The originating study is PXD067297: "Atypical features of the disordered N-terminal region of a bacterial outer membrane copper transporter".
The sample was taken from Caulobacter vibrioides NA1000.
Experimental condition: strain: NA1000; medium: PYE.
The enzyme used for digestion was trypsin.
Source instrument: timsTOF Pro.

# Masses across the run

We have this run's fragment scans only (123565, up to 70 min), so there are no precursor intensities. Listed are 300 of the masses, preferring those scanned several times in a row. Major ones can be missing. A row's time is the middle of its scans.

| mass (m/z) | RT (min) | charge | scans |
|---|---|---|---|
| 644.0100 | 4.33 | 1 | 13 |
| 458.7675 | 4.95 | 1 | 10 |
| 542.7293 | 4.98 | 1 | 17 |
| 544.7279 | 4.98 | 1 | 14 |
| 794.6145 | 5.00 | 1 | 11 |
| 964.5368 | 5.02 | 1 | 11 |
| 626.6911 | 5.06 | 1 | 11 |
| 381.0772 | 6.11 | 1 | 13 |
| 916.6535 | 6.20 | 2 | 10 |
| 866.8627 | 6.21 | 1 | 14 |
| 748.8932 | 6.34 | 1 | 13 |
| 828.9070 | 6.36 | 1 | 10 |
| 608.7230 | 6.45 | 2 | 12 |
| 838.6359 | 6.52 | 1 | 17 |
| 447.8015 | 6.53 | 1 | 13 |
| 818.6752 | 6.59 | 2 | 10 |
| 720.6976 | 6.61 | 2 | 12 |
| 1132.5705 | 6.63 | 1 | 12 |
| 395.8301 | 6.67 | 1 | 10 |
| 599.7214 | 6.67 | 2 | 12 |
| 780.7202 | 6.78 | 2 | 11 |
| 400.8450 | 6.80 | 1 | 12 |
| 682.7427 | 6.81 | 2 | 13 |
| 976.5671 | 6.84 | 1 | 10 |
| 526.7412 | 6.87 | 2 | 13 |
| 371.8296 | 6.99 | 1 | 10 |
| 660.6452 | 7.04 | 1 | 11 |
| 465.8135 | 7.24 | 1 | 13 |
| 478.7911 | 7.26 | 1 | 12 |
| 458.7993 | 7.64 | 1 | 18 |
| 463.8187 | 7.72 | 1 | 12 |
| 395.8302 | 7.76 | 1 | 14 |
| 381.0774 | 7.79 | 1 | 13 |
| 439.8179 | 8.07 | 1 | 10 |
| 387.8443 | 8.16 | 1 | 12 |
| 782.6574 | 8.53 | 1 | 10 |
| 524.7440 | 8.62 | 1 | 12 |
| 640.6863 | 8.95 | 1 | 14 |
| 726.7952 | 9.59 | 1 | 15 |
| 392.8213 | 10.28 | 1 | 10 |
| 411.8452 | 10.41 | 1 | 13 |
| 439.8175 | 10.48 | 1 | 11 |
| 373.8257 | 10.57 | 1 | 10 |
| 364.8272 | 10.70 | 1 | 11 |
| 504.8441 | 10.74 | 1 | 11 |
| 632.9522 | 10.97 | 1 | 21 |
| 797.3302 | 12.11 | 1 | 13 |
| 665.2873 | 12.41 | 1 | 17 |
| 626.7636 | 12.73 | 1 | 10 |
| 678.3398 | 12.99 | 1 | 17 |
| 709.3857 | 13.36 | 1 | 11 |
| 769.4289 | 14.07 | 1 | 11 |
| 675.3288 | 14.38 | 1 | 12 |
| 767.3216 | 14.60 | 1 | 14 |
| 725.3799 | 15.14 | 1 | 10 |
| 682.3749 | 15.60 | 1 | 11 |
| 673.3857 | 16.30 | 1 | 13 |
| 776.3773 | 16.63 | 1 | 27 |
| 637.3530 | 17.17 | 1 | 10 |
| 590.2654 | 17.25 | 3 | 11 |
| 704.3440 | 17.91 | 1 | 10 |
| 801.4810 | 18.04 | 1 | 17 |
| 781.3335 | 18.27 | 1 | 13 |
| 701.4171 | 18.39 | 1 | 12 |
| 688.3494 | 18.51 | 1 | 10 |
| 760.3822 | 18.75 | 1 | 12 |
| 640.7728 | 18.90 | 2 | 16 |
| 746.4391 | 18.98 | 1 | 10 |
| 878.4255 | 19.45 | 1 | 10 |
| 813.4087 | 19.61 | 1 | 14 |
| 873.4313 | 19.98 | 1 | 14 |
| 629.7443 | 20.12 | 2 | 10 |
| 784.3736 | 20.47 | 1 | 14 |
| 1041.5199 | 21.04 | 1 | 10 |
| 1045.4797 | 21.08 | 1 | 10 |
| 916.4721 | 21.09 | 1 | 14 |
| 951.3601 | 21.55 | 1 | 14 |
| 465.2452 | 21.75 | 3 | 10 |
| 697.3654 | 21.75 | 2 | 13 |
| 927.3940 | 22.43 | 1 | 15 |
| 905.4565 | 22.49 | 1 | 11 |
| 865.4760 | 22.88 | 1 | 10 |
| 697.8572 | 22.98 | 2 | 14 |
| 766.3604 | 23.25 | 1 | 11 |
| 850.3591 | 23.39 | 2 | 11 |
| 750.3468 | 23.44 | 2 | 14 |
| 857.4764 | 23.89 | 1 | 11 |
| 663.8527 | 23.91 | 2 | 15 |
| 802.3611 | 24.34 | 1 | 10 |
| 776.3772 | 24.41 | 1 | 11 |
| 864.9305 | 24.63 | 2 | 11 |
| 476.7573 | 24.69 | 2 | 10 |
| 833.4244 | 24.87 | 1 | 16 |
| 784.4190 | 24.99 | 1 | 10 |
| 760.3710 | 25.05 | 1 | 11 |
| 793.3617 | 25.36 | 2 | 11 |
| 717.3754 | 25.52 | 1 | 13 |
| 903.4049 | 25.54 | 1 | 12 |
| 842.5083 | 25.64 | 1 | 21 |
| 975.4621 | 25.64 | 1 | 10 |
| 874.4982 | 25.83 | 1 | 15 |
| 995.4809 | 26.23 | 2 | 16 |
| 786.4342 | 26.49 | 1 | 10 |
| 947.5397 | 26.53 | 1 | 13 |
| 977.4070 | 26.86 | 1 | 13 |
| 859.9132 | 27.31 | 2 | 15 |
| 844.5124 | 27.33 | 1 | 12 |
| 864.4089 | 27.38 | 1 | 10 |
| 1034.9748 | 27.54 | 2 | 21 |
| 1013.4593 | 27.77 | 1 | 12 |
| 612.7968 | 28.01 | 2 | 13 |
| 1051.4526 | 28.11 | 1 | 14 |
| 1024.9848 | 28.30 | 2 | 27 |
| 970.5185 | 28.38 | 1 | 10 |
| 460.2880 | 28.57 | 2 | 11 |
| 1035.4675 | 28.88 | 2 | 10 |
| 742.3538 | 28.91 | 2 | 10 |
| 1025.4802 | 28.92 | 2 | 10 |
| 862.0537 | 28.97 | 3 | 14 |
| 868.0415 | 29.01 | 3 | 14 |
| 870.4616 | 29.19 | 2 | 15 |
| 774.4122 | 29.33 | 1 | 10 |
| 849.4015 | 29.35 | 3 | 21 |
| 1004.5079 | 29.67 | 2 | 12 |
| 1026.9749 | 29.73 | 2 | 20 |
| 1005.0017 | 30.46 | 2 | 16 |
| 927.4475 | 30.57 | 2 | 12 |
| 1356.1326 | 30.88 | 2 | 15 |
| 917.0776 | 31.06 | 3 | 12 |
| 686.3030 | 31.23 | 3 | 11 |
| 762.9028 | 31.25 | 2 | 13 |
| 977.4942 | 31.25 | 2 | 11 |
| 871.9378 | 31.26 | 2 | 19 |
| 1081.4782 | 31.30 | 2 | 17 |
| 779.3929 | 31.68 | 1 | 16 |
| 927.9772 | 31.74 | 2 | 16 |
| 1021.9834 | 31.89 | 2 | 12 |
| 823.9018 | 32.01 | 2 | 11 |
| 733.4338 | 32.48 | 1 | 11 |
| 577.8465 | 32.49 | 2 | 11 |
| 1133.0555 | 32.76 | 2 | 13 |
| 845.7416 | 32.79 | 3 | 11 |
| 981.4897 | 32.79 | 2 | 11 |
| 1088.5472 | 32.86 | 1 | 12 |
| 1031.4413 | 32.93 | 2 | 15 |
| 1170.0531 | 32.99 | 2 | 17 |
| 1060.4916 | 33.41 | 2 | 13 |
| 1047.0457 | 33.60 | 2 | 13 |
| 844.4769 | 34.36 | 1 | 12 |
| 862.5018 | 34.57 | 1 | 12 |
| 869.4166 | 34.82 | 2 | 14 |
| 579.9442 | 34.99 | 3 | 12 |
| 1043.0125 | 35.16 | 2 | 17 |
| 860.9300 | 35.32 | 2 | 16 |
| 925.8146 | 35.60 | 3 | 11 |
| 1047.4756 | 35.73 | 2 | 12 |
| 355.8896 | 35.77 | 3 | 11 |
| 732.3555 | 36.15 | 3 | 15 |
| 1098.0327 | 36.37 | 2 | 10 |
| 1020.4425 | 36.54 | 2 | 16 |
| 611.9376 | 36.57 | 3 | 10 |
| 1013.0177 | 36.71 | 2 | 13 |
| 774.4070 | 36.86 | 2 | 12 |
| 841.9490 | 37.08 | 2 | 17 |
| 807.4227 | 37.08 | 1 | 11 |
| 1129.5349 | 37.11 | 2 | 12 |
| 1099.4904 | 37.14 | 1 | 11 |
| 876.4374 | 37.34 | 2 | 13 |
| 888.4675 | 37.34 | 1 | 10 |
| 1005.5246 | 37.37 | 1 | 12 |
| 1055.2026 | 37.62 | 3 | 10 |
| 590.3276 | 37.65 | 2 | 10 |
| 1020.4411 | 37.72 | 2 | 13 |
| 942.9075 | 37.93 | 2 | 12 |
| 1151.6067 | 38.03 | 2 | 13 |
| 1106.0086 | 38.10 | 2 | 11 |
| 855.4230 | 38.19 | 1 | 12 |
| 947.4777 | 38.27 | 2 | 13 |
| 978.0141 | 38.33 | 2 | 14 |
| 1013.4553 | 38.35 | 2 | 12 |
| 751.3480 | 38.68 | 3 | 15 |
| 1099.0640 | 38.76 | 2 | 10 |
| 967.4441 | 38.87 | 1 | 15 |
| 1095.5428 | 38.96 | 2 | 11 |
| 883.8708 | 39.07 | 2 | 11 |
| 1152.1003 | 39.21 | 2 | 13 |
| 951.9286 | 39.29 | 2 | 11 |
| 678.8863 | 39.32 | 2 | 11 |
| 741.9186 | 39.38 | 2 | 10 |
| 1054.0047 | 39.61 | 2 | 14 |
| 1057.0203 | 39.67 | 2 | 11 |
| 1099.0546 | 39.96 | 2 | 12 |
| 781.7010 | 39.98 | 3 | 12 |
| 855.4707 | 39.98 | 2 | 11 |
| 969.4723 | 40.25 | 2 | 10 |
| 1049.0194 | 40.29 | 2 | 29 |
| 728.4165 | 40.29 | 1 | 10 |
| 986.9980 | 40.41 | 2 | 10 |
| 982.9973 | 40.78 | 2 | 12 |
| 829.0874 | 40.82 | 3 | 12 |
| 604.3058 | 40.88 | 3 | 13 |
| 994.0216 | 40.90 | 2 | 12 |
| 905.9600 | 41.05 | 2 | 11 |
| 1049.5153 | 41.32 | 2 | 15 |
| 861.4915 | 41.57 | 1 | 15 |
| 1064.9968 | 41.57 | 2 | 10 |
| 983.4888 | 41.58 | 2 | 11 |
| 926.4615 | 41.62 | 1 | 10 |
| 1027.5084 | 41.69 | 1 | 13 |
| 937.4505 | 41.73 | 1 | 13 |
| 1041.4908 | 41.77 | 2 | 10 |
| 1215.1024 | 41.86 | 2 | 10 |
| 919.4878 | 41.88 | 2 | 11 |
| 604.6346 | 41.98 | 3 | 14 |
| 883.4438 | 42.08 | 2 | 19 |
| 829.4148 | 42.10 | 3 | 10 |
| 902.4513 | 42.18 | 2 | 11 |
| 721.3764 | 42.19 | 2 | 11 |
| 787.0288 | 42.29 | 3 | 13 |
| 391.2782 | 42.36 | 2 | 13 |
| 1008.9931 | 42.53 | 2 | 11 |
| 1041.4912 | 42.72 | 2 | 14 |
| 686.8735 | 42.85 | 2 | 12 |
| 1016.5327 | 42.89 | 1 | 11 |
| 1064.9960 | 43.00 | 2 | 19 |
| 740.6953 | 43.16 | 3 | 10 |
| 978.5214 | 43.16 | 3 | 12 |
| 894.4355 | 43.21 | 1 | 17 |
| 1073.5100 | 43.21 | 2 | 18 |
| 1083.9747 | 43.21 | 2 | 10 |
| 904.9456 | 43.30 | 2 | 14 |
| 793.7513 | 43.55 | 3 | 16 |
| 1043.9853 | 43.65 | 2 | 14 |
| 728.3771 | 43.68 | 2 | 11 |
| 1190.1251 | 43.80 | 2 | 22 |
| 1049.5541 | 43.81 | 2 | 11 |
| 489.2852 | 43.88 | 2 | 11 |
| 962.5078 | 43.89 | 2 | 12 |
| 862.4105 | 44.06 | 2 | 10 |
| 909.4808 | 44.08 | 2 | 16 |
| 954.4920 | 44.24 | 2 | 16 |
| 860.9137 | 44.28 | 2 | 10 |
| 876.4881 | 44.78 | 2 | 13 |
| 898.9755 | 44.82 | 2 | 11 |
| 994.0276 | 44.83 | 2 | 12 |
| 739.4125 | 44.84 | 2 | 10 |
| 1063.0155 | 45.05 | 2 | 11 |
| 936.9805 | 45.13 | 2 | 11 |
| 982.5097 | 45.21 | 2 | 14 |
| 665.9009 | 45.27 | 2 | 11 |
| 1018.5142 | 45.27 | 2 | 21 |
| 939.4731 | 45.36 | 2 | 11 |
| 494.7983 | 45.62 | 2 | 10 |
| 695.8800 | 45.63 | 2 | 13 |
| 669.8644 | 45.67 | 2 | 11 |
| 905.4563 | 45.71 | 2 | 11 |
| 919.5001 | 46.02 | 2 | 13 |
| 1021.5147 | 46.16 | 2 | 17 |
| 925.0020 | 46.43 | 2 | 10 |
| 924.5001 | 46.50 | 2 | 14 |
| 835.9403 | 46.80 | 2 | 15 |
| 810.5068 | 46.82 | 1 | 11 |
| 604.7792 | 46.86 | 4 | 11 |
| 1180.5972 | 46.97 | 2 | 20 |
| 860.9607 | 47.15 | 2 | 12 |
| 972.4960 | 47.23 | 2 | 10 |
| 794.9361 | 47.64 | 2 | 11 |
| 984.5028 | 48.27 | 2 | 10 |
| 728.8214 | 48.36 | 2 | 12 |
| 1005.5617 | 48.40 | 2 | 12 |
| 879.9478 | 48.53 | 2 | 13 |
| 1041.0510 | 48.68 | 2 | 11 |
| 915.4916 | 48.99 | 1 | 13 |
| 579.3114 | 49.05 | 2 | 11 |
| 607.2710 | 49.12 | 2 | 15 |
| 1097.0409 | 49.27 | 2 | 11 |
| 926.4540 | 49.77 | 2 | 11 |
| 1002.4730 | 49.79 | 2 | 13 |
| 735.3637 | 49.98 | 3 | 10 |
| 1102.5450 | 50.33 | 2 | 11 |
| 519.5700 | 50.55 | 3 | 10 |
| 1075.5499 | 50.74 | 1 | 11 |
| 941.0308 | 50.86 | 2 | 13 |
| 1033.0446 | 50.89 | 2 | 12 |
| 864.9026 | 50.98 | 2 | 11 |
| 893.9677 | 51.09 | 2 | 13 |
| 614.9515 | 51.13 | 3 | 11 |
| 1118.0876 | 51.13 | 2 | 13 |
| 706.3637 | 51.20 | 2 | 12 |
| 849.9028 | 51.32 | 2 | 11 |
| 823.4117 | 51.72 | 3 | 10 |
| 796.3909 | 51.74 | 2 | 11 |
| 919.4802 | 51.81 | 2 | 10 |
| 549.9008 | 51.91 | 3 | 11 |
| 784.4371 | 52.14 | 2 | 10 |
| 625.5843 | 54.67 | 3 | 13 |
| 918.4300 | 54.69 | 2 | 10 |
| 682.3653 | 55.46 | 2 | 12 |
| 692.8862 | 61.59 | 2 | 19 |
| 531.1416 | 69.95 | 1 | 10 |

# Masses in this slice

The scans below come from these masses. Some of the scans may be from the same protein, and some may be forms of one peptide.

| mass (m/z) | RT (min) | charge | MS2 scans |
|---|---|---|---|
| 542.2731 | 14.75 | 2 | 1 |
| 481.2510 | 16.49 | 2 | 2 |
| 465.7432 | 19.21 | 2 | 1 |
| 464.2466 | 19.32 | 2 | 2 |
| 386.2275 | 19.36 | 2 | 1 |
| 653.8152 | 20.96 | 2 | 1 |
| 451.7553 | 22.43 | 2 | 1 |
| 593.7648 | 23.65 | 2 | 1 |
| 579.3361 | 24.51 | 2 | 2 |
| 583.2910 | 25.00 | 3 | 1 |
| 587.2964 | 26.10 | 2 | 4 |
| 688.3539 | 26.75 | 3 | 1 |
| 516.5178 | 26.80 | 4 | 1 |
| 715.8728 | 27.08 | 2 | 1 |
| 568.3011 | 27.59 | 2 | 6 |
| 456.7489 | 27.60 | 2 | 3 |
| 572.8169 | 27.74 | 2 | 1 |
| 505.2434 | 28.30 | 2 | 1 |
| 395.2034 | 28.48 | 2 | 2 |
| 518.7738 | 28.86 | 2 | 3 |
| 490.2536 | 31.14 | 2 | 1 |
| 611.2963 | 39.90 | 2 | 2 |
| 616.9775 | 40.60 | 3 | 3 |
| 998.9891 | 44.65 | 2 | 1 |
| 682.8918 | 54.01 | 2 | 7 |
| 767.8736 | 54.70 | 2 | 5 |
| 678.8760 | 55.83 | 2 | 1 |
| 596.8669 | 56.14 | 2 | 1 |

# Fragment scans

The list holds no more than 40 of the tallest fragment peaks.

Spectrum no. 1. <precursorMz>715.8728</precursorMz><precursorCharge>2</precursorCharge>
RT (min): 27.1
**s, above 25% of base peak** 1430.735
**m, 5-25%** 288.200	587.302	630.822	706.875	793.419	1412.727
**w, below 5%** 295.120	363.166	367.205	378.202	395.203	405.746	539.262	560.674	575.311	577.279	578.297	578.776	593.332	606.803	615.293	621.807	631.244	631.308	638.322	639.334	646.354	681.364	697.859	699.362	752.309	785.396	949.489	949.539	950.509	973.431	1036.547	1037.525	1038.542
Peptide matches:
1) AVSHSGVFAATDLR (prob. 99%)
From: Beta-barrel assembly machine (BAM) protein BamB (bamB, A0A0H3C8T6)
Matched peaks: 288.20 is y(2), 367.21 is a(4), 395.20 is b(4), 539.26 is b(6), 575.31 is y(5), 578.30 is y(11)-H2O 2+, 587.30 is y(11) 2+, 621.81 is y(12)-H2O 2+, 630.82 is y(12) 2+, 638.32 is b(7), 646.35 is y(6), 706.88 is p-H2O 2+, 785.40 is b(8), 793.42 is y(7), 1036.55 is y(10), 1430.74 is p

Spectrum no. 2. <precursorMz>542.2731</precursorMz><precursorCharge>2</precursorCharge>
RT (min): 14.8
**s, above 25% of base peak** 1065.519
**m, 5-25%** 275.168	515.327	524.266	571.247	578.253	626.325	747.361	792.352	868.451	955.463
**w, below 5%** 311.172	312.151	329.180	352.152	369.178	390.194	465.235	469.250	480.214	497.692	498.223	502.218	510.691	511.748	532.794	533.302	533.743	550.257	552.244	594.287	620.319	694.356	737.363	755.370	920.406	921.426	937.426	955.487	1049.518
Peptide matches:
1) QSIEHVDAGK (prob. 99%)
From: Beta-barrel assembly machine (BAM) protein BamB (bamB, A0A0H3C8T6)
Matched peaks: 275.17 is y(3), 311.17 is b(3)-H2O, 312.15 is b(3)-NH3, 329.18 is b(3), 369.18 is y(7)-H2O 2+, 390.19 is y(4), 469.25 is y(9)-H2O 2+, 578.25 is b(5)-NH3, 626.33 is y(6), 694.36 is b(6), 737.36 is y(7)-H2O, 755.37 is y(7), 792.35 is b(7)-NH3, 868.45 is y(8), 920.41 is b(9)-NH3, 937.43 is b(9), 955.49 is y(9)

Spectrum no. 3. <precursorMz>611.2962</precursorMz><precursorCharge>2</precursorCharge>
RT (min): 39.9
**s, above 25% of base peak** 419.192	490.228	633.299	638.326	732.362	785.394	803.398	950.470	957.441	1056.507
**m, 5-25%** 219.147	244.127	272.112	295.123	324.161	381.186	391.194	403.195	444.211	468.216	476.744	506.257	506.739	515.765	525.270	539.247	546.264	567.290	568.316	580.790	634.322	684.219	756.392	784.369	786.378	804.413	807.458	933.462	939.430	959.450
Peptide matches:
1) GDVFAVSHSGVF (prob. 99%)
From: Beta-barrel assembly machine (BAM) protein BamB (bamB, A0A0H3C8T6)
Matched peaks: 244.13 is a(3), 381.19 is internal-HSGV, 391.19 is y(4)-H2O, 419.19 is b(4), 490.23 is b(5), 525.27 is y(10) 2+, 546.26 is y(5), 633.30 is y(6), 732.36 is y(7), 785.39 is y(8)-H2O, 803.40 is y(8), 939.43 is b(10)-H2O, 950.47 is y(9), 957.44 is b(10), 1056.51 is b(11)

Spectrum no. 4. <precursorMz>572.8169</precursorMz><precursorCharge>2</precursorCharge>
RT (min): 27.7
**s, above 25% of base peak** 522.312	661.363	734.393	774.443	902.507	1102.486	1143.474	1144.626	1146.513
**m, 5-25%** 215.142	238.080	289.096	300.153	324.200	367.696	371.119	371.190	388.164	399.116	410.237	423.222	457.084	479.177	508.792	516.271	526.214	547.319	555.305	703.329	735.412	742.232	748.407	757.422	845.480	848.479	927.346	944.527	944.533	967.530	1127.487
Peptide matches:
1) LEGALNTLSAR (prob. 99%)
From: Chromosomal replication initiator protein DnaA (dnaA, B8GWW5)
Matched peaks: 215.14 is a(2), 300.15 is b(3), 371.19 is b(4), 516.27 is y(10) 2+, 547.32 is y(5), 661.36 is y(6), 757.42 is y(7)-NH3, 774.44 is y(7), 845.48 is y(8), 902.51 is y(9), 1144.63 is p

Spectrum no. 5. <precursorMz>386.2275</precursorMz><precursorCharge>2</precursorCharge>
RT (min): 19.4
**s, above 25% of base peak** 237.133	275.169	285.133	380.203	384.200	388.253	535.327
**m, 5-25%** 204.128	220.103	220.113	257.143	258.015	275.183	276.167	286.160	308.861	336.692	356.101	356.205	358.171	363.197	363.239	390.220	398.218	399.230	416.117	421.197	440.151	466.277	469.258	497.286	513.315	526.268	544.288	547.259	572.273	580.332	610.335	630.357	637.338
Peptide matches:
1) VHFIAGK (prob. 90%)
From: Chromosomal replication initiator protein DnaA (dnaA, B8GWW5)
Matched peaks: 237.13 is b(2), 275.17 is y(3), 285.13 is internal-HF, 336.69 is y(6) 2+, 356.21 is a(3), 384.20 is b(3), 388.25 is y(4), 398.22 is internal-HFI, 497.29 is b(4)

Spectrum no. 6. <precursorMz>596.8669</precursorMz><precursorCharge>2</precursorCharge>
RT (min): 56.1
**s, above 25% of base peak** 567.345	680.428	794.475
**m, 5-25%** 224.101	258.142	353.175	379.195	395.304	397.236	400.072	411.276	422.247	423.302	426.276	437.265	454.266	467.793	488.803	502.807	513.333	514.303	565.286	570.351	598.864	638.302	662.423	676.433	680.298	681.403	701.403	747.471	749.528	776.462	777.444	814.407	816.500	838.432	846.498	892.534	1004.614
Peptide matches:
1) IGSPVLLNPIAV (prob. 99%)
From: Beta-barrel assembly machine (BAM) protein BamB (bamB, A0A0H3C8T6)
Matched peaks: 258.14 is b(3), 454.27 is b(5), 567.35 is b(6), 662.42 is b(7)-H2O, 680.43 is b(7), 776.46 is b(8)-H2O, 777.44 is b(8)-NH3, 794.48 is b(8), 1004.61 is b(10)

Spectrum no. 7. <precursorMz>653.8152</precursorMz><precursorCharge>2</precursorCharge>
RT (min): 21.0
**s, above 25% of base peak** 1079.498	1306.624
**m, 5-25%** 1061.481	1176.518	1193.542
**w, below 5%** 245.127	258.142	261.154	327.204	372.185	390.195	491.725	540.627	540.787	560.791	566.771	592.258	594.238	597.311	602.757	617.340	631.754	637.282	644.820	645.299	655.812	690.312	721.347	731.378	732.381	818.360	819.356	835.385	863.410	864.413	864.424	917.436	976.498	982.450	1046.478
Peptide matches:
1) LNPFDKSDENK (prob. 99%)
From: Beta-barrel assembly machine (BAM) protein BamB (bamB, A0A0H3C8T6)
Matched peaks: 245.13 is internal-PF, 261.15 is y(2), 372.19 is y(3)-H2O, 390.20 is y(3), 491.73 is y(8) 2+, 592.26 is y(5), 644.82 is p-H2O 2+, 645.30 is p-NH3 2+, 690.31 is internal-PFDKSD, 818.36 is y(7)-NH3, 835.39 is y(7), 917.44 is b(8), 982.45 is y(8), 1046.48 is b(9), 1061.48 is y(9)-H2O, 1079.50 is y(9), 1176.52 is y(10)-NH3, 1193.54 is y(10), 1306.62 is p

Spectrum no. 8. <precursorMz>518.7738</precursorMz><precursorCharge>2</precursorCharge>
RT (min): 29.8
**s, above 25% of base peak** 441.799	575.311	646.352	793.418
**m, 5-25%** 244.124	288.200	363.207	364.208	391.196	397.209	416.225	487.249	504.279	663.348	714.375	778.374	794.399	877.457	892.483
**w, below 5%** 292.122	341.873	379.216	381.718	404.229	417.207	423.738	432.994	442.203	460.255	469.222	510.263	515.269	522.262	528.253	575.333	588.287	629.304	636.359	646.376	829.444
Against scan 1, this peptide measures about 394.20 Da lighter. The peaks in common include scan 1's y(2), y(5), y(6) and y(7). Shifted by that mass: scan 1's b(7) to 244.12 (b(3) here), b(8) to 391.20 (b(4) here).
Peptide matches:
1) SGVFAATDLR (prob. 99%)
From: Beta-barrel assembly machine (BAM) protein BamB (bamB, A0A0H3C8T6)
Matched peaks: 244.12 is b(3), 288.20 is y(2), 391.20 is b(4), 397.21 is y(7) 2+, 487.25 is y(4)-NH3, 504.28 is y(4), 510.26 is p-NH3 2+, 515.27 is b(6)-H2O, 575.31 is y(5), 646.35 is y(6), 793.42 is y(7), 892.48 is y(8)

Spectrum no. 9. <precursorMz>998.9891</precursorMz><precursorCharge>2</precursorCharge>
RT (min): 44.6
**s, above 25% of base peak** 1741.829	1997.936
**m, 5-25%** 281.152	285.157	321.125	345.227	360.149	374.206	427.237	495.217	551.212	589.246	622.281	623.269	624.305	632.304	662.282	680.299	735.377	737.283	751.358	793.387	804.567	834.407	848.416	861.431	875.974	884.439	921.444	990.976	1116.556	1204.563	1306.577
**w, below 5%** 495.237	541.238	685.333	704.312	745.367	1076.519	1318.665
Peptide matches:
1) SGSVYWIQDLNDSANLSK (prob. 60%)
From: Beta-barrel assembly machine (BAM) protein BamB (bamB, A0A0H3C8T6), if the peptide is right
Matched peaks: 662.28 is b(6)-H2O, 680.30 is b(6), 793.39 is b(7), 848.42 is y(8), 921.44 is b(8), 1076.52 is y(10), 1204.56 is y(11)

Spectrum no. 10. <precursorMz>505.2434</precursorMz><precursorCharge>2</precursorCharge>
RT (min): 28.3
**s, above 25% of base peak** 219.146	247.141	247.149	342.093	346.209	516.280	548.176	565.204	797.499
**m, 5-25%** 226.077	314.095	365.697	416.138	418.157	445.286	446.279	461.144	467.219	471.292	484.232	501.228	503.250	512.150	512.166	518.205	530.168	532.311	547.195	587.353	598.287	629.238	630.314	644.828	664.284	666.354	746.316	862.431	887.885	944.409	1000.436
Peptide matches:
1) VFVVSTDNE (prob. 98%)
From: Beta-barrel assembly machine (BAM) protein BamB (bamB, A0A0H3C8T6)
Matched peaks: 219.15 is a(2), 247.14 is b(2), 346.21 is b(3), 418.16 is internal-STDN, 445.29 is b(4), 461.14 is y(4)-NH3, 532.31 is b(5), 547.20 is y(5)-H2O, 548.18 is y(5)-NH3, 565.20 is y(5), 664.28 is y(6), 746.32 is y(7)-NH3, 862.43 is b(8)

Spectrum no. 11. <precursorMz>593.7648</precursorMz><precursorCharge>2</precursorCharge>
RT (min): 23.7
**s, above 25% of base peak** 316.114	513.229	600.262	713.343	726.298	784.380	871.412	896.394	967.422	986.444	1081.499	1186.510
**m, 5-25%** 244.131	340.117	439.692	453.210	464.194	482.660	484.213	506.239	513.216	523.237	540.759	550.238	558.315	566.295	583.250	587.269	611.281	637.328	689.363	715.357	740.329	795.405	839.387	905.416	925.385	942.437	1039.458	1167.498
Peptide matches:
1) AEDSALSHDLE (prob. 99%)
From: Chromosomal replication initiator protein DnaA (dnaA, B8GWW5)
Matched peaks: 316.11 is b(3), 453.21 is internal-LSHD, 513.23 is y(4), 587.27 is b(6), 600.26 is y(5), 713.34 is y(6), 784.38 is y(7), 871.41 is y(8), 986.44 is y(9), 1039.46 is b(10)

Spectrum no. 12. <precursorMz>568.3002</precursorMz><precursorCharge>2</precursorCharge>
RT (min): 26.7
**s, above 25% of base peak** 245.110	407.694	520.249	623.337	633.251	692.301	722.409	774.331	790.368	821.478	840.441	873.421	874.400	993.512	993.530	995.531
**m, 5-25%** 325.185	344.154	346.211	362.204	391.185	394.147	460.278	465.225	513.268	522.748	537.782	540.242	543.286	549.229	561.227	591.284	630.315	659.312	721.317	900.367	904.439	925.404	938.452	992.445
Peptide matches:
1) AAGDVVYVVDK (prob. 99%)
From: Beta-barrel assembly machine (BAM) protein BamB (bamB, A0A0H3C8T6)
Matched peaks: 245.11 is y(2)-NH3, 460.28 is y(4), 513.27 is b(6), 623.34 is y(5), 722.41 is y(6), 821.48 is y(7), 993.53 is y(9)

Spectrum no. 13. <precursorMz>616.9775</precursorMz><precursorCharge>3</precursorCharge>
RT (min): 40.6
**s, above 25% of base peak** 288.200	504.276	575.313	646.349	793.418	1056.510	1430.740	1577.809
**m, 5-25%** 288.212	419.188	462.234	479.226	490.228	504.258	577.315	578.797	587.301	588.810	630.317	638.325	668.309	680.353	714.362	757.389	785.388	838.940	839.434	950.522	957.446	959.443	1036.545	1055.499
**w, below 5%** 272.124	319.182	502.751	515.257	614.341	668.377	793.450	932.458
Compared with scan 1, this peptide measures about 418.18 Da heavier. Shared peaks include scan 1's y(2), y(5), y(6), y(7), y(10) and y(11) 2+. Moved by the same mass: that scan's b(6) to 957.45 (b(10) here), b(7) to 1056.51 (b(11) here).
Peptide matches:
1) GDVFAVSHSGVFAATDLR (prob. 99%)
From: Beta-barrel assembly machine (BAM) protein BamB (bamB, A0A0H3C8T6)
Matched peaks: 272.12 is b(3), 288.20 is y(2), 419.19 is b(4), 462.23 is a(5), 479.23 is b(10) 2+, 490.23 is b(5), 504.28 is y(4), 575.31 is y(5), 578.80 is y(11)-NH3 2+, 587.30 is y(11) 2+, 646.35 is y(6), 680.35 is y(13) 2+, 793.42 is y(7), 838.94 is y(16) 2+, 957.45 is b(10), 1036.55 is y(10), 1056.51 is b(11), 1430.74 is y(14), 1577.81 is y(15)

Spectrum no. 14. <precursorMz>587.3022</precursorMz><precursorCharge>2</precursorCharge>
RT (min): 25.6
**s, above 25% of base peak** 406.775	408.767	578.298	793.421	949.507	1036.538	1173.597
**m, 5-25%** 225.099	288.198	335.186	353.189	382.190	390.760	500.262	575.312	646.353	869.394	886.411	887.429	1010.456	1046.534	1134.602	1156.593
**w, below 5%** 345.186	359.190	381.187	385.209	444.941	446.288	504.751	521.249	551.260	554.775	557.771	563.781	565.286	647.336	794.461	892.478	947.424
Compared with scan 8, the neutral mass is about 137.06 Da heavier. Recurring here: that scan's y(2), y(5), y(6), y(7) and y(8). Moved by the same mass: that scan's b(3) to 381.19 (b(4) here).
Peptide matches:
1) HSGVFAATDLR (prob. 99%)
From: Beta-barrel assembly machine (BAM) protein BamB (bamB, A0A0H3C8T6)
Matched peaks: 225.10 is b(2), 288.20 is y(2), 381.19 is b(4), 575.31 is y(5), 578.30 is p-H2O 2+, 646.35 is y(6), 793.42 is y(7), 886.41 is b(9), 892.48 is y(8), 949.51 is y(9), 1036.54 is y(10), 1173.60 is p

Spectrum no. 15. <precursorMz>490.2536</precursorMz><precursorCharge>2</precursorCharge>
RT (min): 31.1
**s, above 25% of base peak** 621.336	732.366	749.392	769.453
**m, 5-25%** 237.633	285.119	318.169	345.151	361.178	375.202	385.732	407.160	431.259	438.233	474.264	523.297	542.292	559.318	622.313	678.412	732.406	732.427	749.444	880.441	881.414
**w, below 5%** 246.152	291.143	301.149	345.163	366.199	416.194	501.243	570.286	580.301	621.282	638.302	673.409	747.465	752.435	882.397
Peptide matches:
1) VMQFLADR (prob. 99%)
From: Chromosomal replication initiator protein DnaA (dnaA, B8GWW5)
Matched peaks: 237.63 is y(4) 2+, 361.18 is y(3), 366.20 is y(6)-H2O 2+, 375.20 is y(6) 2+, 474.26 is y(4), 621.34 is y(5), 732.37 is y(6)-NH3, 749.39 is y(6), 880.44 is y(7)

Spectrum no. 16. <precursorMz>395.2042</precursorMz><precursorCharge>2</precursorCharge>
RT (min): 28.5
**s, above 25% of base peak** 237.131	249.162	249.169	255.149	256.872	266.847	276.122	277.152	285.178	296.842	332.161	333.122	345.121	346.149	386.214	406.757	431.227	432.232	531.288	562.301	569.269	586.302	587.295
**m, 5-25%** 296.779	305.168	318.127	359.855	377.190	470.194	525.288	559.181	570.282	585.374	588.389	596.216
Peptide matches: unknown

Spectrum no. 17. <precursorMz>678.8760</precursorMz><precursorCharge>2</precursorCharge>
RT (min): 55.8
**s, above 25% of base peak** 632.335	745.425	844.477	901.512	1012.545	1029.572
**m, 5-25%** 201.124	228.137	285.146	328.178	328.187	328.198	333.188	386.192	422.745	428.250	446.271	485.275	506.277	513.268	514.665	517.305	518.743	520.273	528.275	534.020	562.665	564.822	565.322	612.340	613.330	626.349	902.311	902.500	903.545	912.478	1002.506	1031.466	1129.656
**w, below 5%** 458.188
Peptide matches:
1) DLVQGVIDAISAR (prob. 99%)
From: 4-hydroxy-3-methylbut-2-enyl diphosphate reductase (ispH, Q9A345)
Matched peaks: 201.12 is a(2), 328.19 is b(3), 333.19 is y(3), 422.75 is y(8) 2+, 446.27 is y(4), 485.28 is a(5), 506.28 is y(10)-H2O 2+, 513.27 is b(5), 517.31 is y(5), 564.82 is y(11) 2+, 612.34 is b(6), 632.34 is y(6), 745.43 is y(7), 844.48 is y(8), 901.51 is y(9), 1012.55 is y(10)-NH3, 1029.57 is y(10)

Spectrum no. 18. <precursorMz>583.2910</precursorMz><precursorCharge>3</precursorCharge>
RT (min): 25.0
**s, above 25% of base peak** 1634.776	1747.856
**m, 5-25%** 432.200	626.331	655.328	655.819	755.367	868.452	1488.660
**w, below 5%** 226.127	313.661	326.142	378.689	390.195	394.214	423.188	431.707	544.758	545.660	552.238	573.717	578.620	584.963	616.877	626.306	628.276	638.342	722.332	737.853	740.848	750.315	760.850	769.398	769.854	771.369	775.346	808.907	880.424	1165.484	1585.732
Relative to scan 2, this peptide measures about 664.32 Da heavier. Shared peaks include scan 2's y(4), y(6), y(7) and y(8).
Peptide matches:
1) LPGGNPEQSIEHVDAGK (prob. 90%)
From: Beta-barrel assembly machine (BAM) protein BamB (bamB, A0A0H3C8T6)
Matched peaks: 313.66 is y(6) 2+, 390.20 is y(4), 552.24 is internal-PGGNPE, 626.33 is y(6), 655.33 is y(12) 2+, 740.85 is y(14) 2+, 755.37 is y(7), 760.85 is y(15)-NH3 2+, 868.45 is y(8), 880.42 is b(9), 1634.78 is y(16), 1747.86 is p

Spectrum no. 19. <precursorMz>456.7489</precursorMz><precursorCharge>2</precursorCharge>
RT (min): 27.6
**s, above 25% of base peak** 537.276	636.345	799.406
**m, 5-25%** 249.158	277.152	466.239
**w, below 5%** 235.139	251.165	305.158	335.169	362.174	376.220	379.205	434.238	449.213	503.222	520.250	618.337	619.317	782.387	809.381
Peptide matches:
1) LYVASGFR (prob. 99%)
From: Beta-barrel assembly machine (BAM) protein BamB (bamB, A0A0H3C8T6)
Matched peaks: 249.16 is a(2), 277.15 is b(2), 305.16 is y(2)-NH3, 376.22 is b(3), 379.21 is y(3), 449.21 is y(4)-NH3, 466.24 is y(4), 520.25 is y(5)-NH3, 537.28 is y(5), 618.34 is y(6)-H2O, 619.32 is y(6)-NH3, 636.35 is y(6), 782.39 is y(7)-NH3, 799.41 is y(7)

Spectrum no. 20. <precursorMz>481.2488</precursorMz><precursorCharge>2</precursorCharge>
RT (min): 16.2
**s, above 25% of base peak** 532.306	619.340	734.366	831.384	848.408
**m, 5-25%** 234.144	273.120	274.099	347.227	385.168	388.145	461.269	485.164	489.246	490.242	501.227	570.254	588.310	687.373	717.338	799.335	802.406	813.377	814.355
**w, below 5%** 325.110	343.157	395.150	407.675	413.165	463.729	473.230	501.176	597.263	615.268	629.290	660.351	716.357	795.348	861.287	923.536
Peptide matches:
1) LNDSANLSK (prob. 99%)
From: Beta-barrel assembly machine (BAM) protein BamB (bamB, A0A0H3C8T6)
Matched peaks: 234.14 is y(2), 273.12 is internal-SAN, 274.10 is internal-DSA, 343.16 is b(3), 347.23 is y(3), 388.15 is internal-NDSA, 413.17 is b(4)-NH3, 461.27 is y(4), 473.23 is a(5), 501.23 is b(5), 532.31 is y(5), 597.26 is b(6)-H2O, 615.27 is b(6), 619.34 is y(6), 716.36 is y(7)-H2O, 717.34 is y(7)-NH3, 734.37 is y(7), 831.38 is y(8)-NH3, 848.41 is y(8)

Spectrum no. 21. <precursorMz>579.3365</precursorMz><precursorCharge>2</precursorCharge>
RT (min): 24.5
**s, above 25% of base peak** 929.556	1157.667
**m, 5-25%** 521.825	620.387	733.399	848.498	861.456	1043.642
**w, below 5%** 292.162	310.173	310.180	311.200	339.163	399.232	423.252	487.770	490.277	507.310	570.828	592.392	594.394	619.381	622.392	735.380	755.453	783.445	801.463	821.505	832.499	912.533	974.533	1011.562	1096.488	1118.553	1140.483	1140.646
Peptide matches:
1) DIPGRPVIYK (prob. 99%)
From: Beta-barrel assembly machine (BAM) protein BamB (bamB, A0A0H3C8T6)
Matched peaks: 310.17 is y(2), 521.83 is y(9) 2+, 570.83 is p-NH3 2+, 619.38 is y(5), 620.39 is internal-PGRPVI, 832.50 is y(7), 848.50 is b(8), 912.53 is y(8)-NH3, 929.56 is y(8), 1011.56 is b(9), 1157.67 is p

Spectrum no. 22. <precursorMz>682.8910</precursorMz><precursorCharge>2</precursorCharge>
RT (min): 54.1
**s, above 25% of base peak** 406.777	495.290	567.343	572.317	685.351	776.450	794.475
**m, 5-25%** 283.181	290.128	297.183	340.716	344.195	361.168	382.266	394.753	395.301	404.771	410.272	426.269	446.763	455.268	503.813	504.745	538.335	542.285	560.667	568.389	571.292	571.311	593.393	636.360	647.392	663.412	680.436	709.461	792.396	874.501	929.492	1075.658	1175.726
Against scan 6, the neutral mass is about 172.05 Da heavier. Shared peaks include that scan's b(6), b(7) and b(8).
Peptide matches:
1) IGSPVLLNPIAVGD (prob. 90%)
From: Beta-barrel assembly machine (BAM) protein BamB (bamB, A0A0H3C8T6)
Matched peaks: 361.17 is y(4), 567.34 is b(6), 571.31 is y(6), 680.44 is b(7), 685.35 is y(7), 794.48 is b(8), 874.50 is b(9)-NH3, 1075.66 is b(11)

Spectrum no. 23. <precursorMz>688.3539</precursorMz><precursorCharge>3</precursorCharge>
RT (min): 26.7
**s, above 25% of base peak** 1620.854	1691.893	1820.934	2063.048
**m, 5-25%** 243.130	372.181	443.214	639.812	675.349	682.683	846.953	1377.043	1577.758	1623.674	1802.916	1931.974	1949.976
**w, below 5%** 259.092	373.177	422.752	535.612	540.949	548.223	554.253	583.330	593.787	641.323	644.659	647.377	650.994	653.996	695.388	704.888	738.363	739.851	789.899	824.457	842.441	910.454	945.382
Peptide matches:
1) LEEAPDDRPVVFSAHGVPK (prob. 99%)
From: 4-hydroxy-3-methylbut-2-enyl diphosphate reductase (ispH, Q9A345)
Matched peaks: 243.13 is b(2), 259.09 is internal-EE, 372.18 is b(3), 443.21 is b(4), 647.38 is y(12) 2+, 682.68 is p-NH3 3+, 695.39 is y(7), 704.89 is y(13) 2+, 910.45 is b(17) 2+, 1620.85 is y(15), 1691.89 is y(16), 1802.92 is y(17)-H2O, 1820.93 is y(17), 1931.97 is y(18)-H2O, 1949.98 is y(18), 2063.05 is p

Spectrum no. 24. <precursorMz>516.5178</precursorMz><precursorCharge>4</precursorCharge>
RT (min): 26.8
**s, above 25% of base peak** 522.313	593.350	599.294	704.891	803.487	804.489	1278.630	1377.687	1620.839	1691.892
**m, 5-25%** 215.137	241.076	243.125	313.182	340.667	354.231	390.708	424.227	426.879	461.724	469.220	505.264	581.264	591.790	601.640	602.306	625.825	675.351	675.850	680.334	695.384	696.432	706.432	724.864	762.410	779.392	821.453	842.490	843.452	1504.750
The same neutral mass as scan 23, in a different charge state and at about the same time. Recurring here: scan 23's y(7), y(13) 2+, y(15) and y(16).
Peptide matches:
1) LEEAPDDRPVVFSAHGVPK (prob. 50%)
From: 4-hydroxy-3-methylbut-2-enyl diphosphate reductase (ispH, Q9A345), if the peptide is right
Matched peaks: 215.14 is a(2), 602.31 is b(11)-H2O 2+, 675.85 is b(12)-H2O 2+, 680.33 is internal-PDDRPV, 695.38 is y(7), 704.89 is y(13) 2+, 762.41 is y(14) 2+, 1620.84 is y(15), 1691.89 is y(16)

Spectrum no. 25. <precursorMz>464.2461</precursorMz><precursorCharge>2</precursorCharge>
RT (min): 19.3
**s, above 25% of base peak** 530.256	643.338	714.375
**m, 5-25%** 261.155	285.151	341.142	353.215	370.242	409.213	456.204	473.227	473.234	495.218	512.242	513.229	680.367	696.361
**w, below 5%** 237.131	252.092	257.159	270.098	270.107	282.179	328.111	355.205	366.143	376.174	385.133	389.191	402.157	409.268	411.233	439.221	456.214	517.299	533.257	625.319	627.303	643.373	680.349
Peptide matches:
1) GGVALGPDNK (prob. 99%)
From: Beta-barrel assembly machine (BAM) protein BamB (bamB, A0A0H3C8T6)
Matched peaks: 257.16 is a(4), 261.16 is y(2), 270.11 is internal-GPD, 285.15 is b(4), 473.23 is y(4), 512.24 is y(5)-H2O, 513.23 is y(5)-NH3, 530.26 is y(5), 643.34 is y(6), 696.36 is y(7)-H2O, 714.38 is y(7)

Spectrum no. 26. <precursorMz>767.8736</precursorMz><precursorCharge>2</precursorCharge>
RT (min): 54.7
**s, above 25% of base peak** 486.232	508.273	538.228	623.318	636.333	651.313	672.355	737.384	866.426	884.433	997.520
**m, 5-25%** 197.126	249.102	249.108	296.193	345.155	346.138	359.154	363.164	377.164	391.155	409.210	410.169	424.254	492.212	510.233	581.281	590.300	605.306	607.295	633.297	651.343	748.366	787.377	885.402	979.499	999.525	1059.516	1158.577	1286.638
Peptide matches:
1) GADFFLPDPVVQTE (prob. 99%)
From: Beta-barrel assembly machine (BAM) protein BamB (bamB, A0A0H3C8T6)
Matched peaks: 197.13 is internal-PV, 249.11 is y(2), 296.19 is internal-PVV, 359.15 is y(3)-H2O, 363.16 is a(4), 377.16 is y(3), 391.16 is b(4), 409.21 is internal-PDPV, 410.17 is internal-DFF, 424.25 is internal-PVVQ, 508.27 is internal-PDPVV, 510.23 is a(5), 538.23 is b(5), 623.32 is a(6), 633.30 is b(6)-H2O, 636.33 is internal-PDPVVQ, 651.31 is b(6), 672.36 is y(6), 748.37 is b(7), 787.38 is y(7), 866.43 is y(8)-H2O, 884.43 is y(8), 979.50 is y(9)-H2O, 997.52 is y(9), 1059.52 is b(10), 1158.58 is b(11), 1286.64 is b(12)

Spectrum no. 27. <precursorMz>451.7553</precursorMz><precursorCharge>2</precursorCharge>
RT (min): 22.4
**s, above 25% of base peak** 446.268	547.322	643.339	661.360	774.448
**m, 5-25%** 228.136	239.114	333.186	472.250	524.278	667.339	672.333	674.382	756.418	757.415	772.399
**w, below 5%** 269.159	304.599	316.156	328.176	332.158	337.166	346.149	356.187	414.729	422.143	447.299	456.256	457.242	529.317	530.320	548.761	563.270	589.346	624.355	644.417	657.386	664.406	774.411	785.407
Compared with scan 4, the neutral mass is about 242.12 Da lighter. The peaks in common include that scan's y(5), y(6) and y(7).
Peptide matches:
1) GALNTLSAR (prob. 99%)
From: Chromosomal replication initiator protein DnaA (dnaA, B8GWW5)
Matched peaks: 316.16 is y(3)-NH3, 333.19 is y(3), 356.19 is b(4), 414.73 is y(8)-NH3 2+, 446.27 is y(4), 457.24 is b(5), 529.32 is y(5)-H2O, 547.32 is y(5), 661.36 is y(6), 757.42 is y(7)-NH3, 774.45 is y(7)

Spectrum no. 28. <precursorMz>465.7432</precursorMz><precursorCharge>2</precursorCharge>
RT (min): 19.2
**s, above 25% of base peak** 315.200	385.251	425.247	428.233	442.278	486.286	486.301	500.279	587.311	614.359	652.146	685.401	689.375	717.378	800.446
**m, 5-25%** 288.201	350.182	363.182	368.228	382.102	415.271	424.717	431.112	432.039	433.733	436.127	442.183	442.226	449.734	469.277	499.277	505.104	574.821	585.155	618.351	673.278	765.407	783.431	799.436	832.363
Peptide matches:
1) MNAQTPIR (prob. 99%)
From: 4-hydroxy-3-methylbut-2-enyl diphosphate reductase (ispH, Q9A345)
Matched peaks: 288.20 is y(2), 368.23 is y(3)-NH3, 385.25 is y(3), 469.28 is y(4)-NH3, 486.30 is y(4), 614.36 is y(5), 685.40 is y(6), 799.44 is y(7)

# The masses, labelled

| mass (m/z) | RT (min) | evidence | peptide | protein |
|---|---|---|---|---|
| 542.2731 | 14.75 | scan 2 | QSIEHVDAGK | bamB |
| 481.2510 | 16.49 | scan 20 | LNDSANLSK | bamB |
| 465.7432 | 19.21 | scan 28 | MNAQTPIR | ispH |
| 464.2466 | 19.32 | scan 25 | GGVALGPDNK | bamB |
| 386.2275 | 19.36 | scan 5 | VHFIAGK | dnaA |
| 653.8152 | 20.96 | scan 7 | LNPFDKSDENK | bamB |
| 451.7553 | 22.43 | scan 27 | GALNTLSAR | dnaA |
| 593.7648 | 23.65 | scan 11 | AEDSALSHDLE | dnaA |
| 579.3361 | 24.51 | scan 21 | DIPGRPVIYK | bamB |
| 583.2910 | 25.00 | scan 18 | LPGGNPEQSIEHVDAGK | bamB |
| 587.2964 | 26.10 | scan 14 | HSGVFAATDLR | bamB |
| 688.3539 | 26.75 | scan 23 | LEEAPDDRPVVFSAHGVPK | ispH |
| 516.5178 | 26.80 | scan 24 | LEEAPDDRPVVFSAHGVPK (uncertain) | ispH, if the peptide is right |
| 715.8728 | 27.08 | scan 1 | AVSHSGVFAATDLR | bamB |
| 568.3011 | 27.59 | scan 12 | AAGDVVYVVDK | bamB |
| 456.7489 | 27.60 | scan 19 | LYVASGFR | bamB |
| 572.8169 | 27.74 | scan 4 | LEGALNTLSAR | dnaA |
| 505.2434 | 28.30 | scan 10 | VFVVSTDNE | bamB |
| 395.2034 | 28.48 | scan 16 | no label | - |
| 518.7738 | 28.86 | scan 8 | SGVFAATDLR | bamB |
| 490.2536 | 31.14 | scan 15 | VMQFLADR | dnaA |
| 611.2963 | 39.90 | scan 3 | GDVFAVSHSGVF | bamB |
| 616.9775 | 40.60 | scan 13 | GDVFAVSHSGVFAATDLR | bamB |
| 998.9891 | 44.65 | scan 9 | SGSVYWIQDLNDSANLSK (uncertain) | bamB, if the peptide is right |
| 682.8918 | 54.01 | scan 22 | IGSPVLLNPIAVGD | bamB |
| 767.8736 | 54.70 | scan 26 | GADFFLPDPVVQTE | bamB |
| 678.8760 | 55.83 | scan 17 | DLVQGVIDAISAR | ispH |
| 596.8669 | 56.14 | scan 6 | IGSPVLLNPIAV | bamB |

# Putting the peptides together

- Scans 1, 2, 3, 6, 7, 8, 10, 12, 13, 14, 18, 19, 20, 21, 22, 25 and 26: 17 peptides of Beta-barrel assembly machine (BAM) protein BamB (bamB, A0A0H3C8T6). These scans cover residues 32-42, 68-81, 84-100, 183-200, 233-241, 317-344, 362-372, 392-400 and 448-461 of its 476 residues. Scan 9 may belong here too.
- Scans 4, 5, 11, 15 and 27: 5 peptides of Chromosomal replication initiator protein DnaA (dnaA, B8GWW5). These scans cover residues 254-260, 344-351, 359-369 and 472-482 of its 490 residues.
- Scans 17, 23 and 28: 3 peptides of 4-hydroxy-3-methylbut-2-enyl diphosphate reductase (ispH, Q9A345). These scans cover residues 1-8, 70-88 and 282-294 of its 319 residues. Scan 24 may belong here too.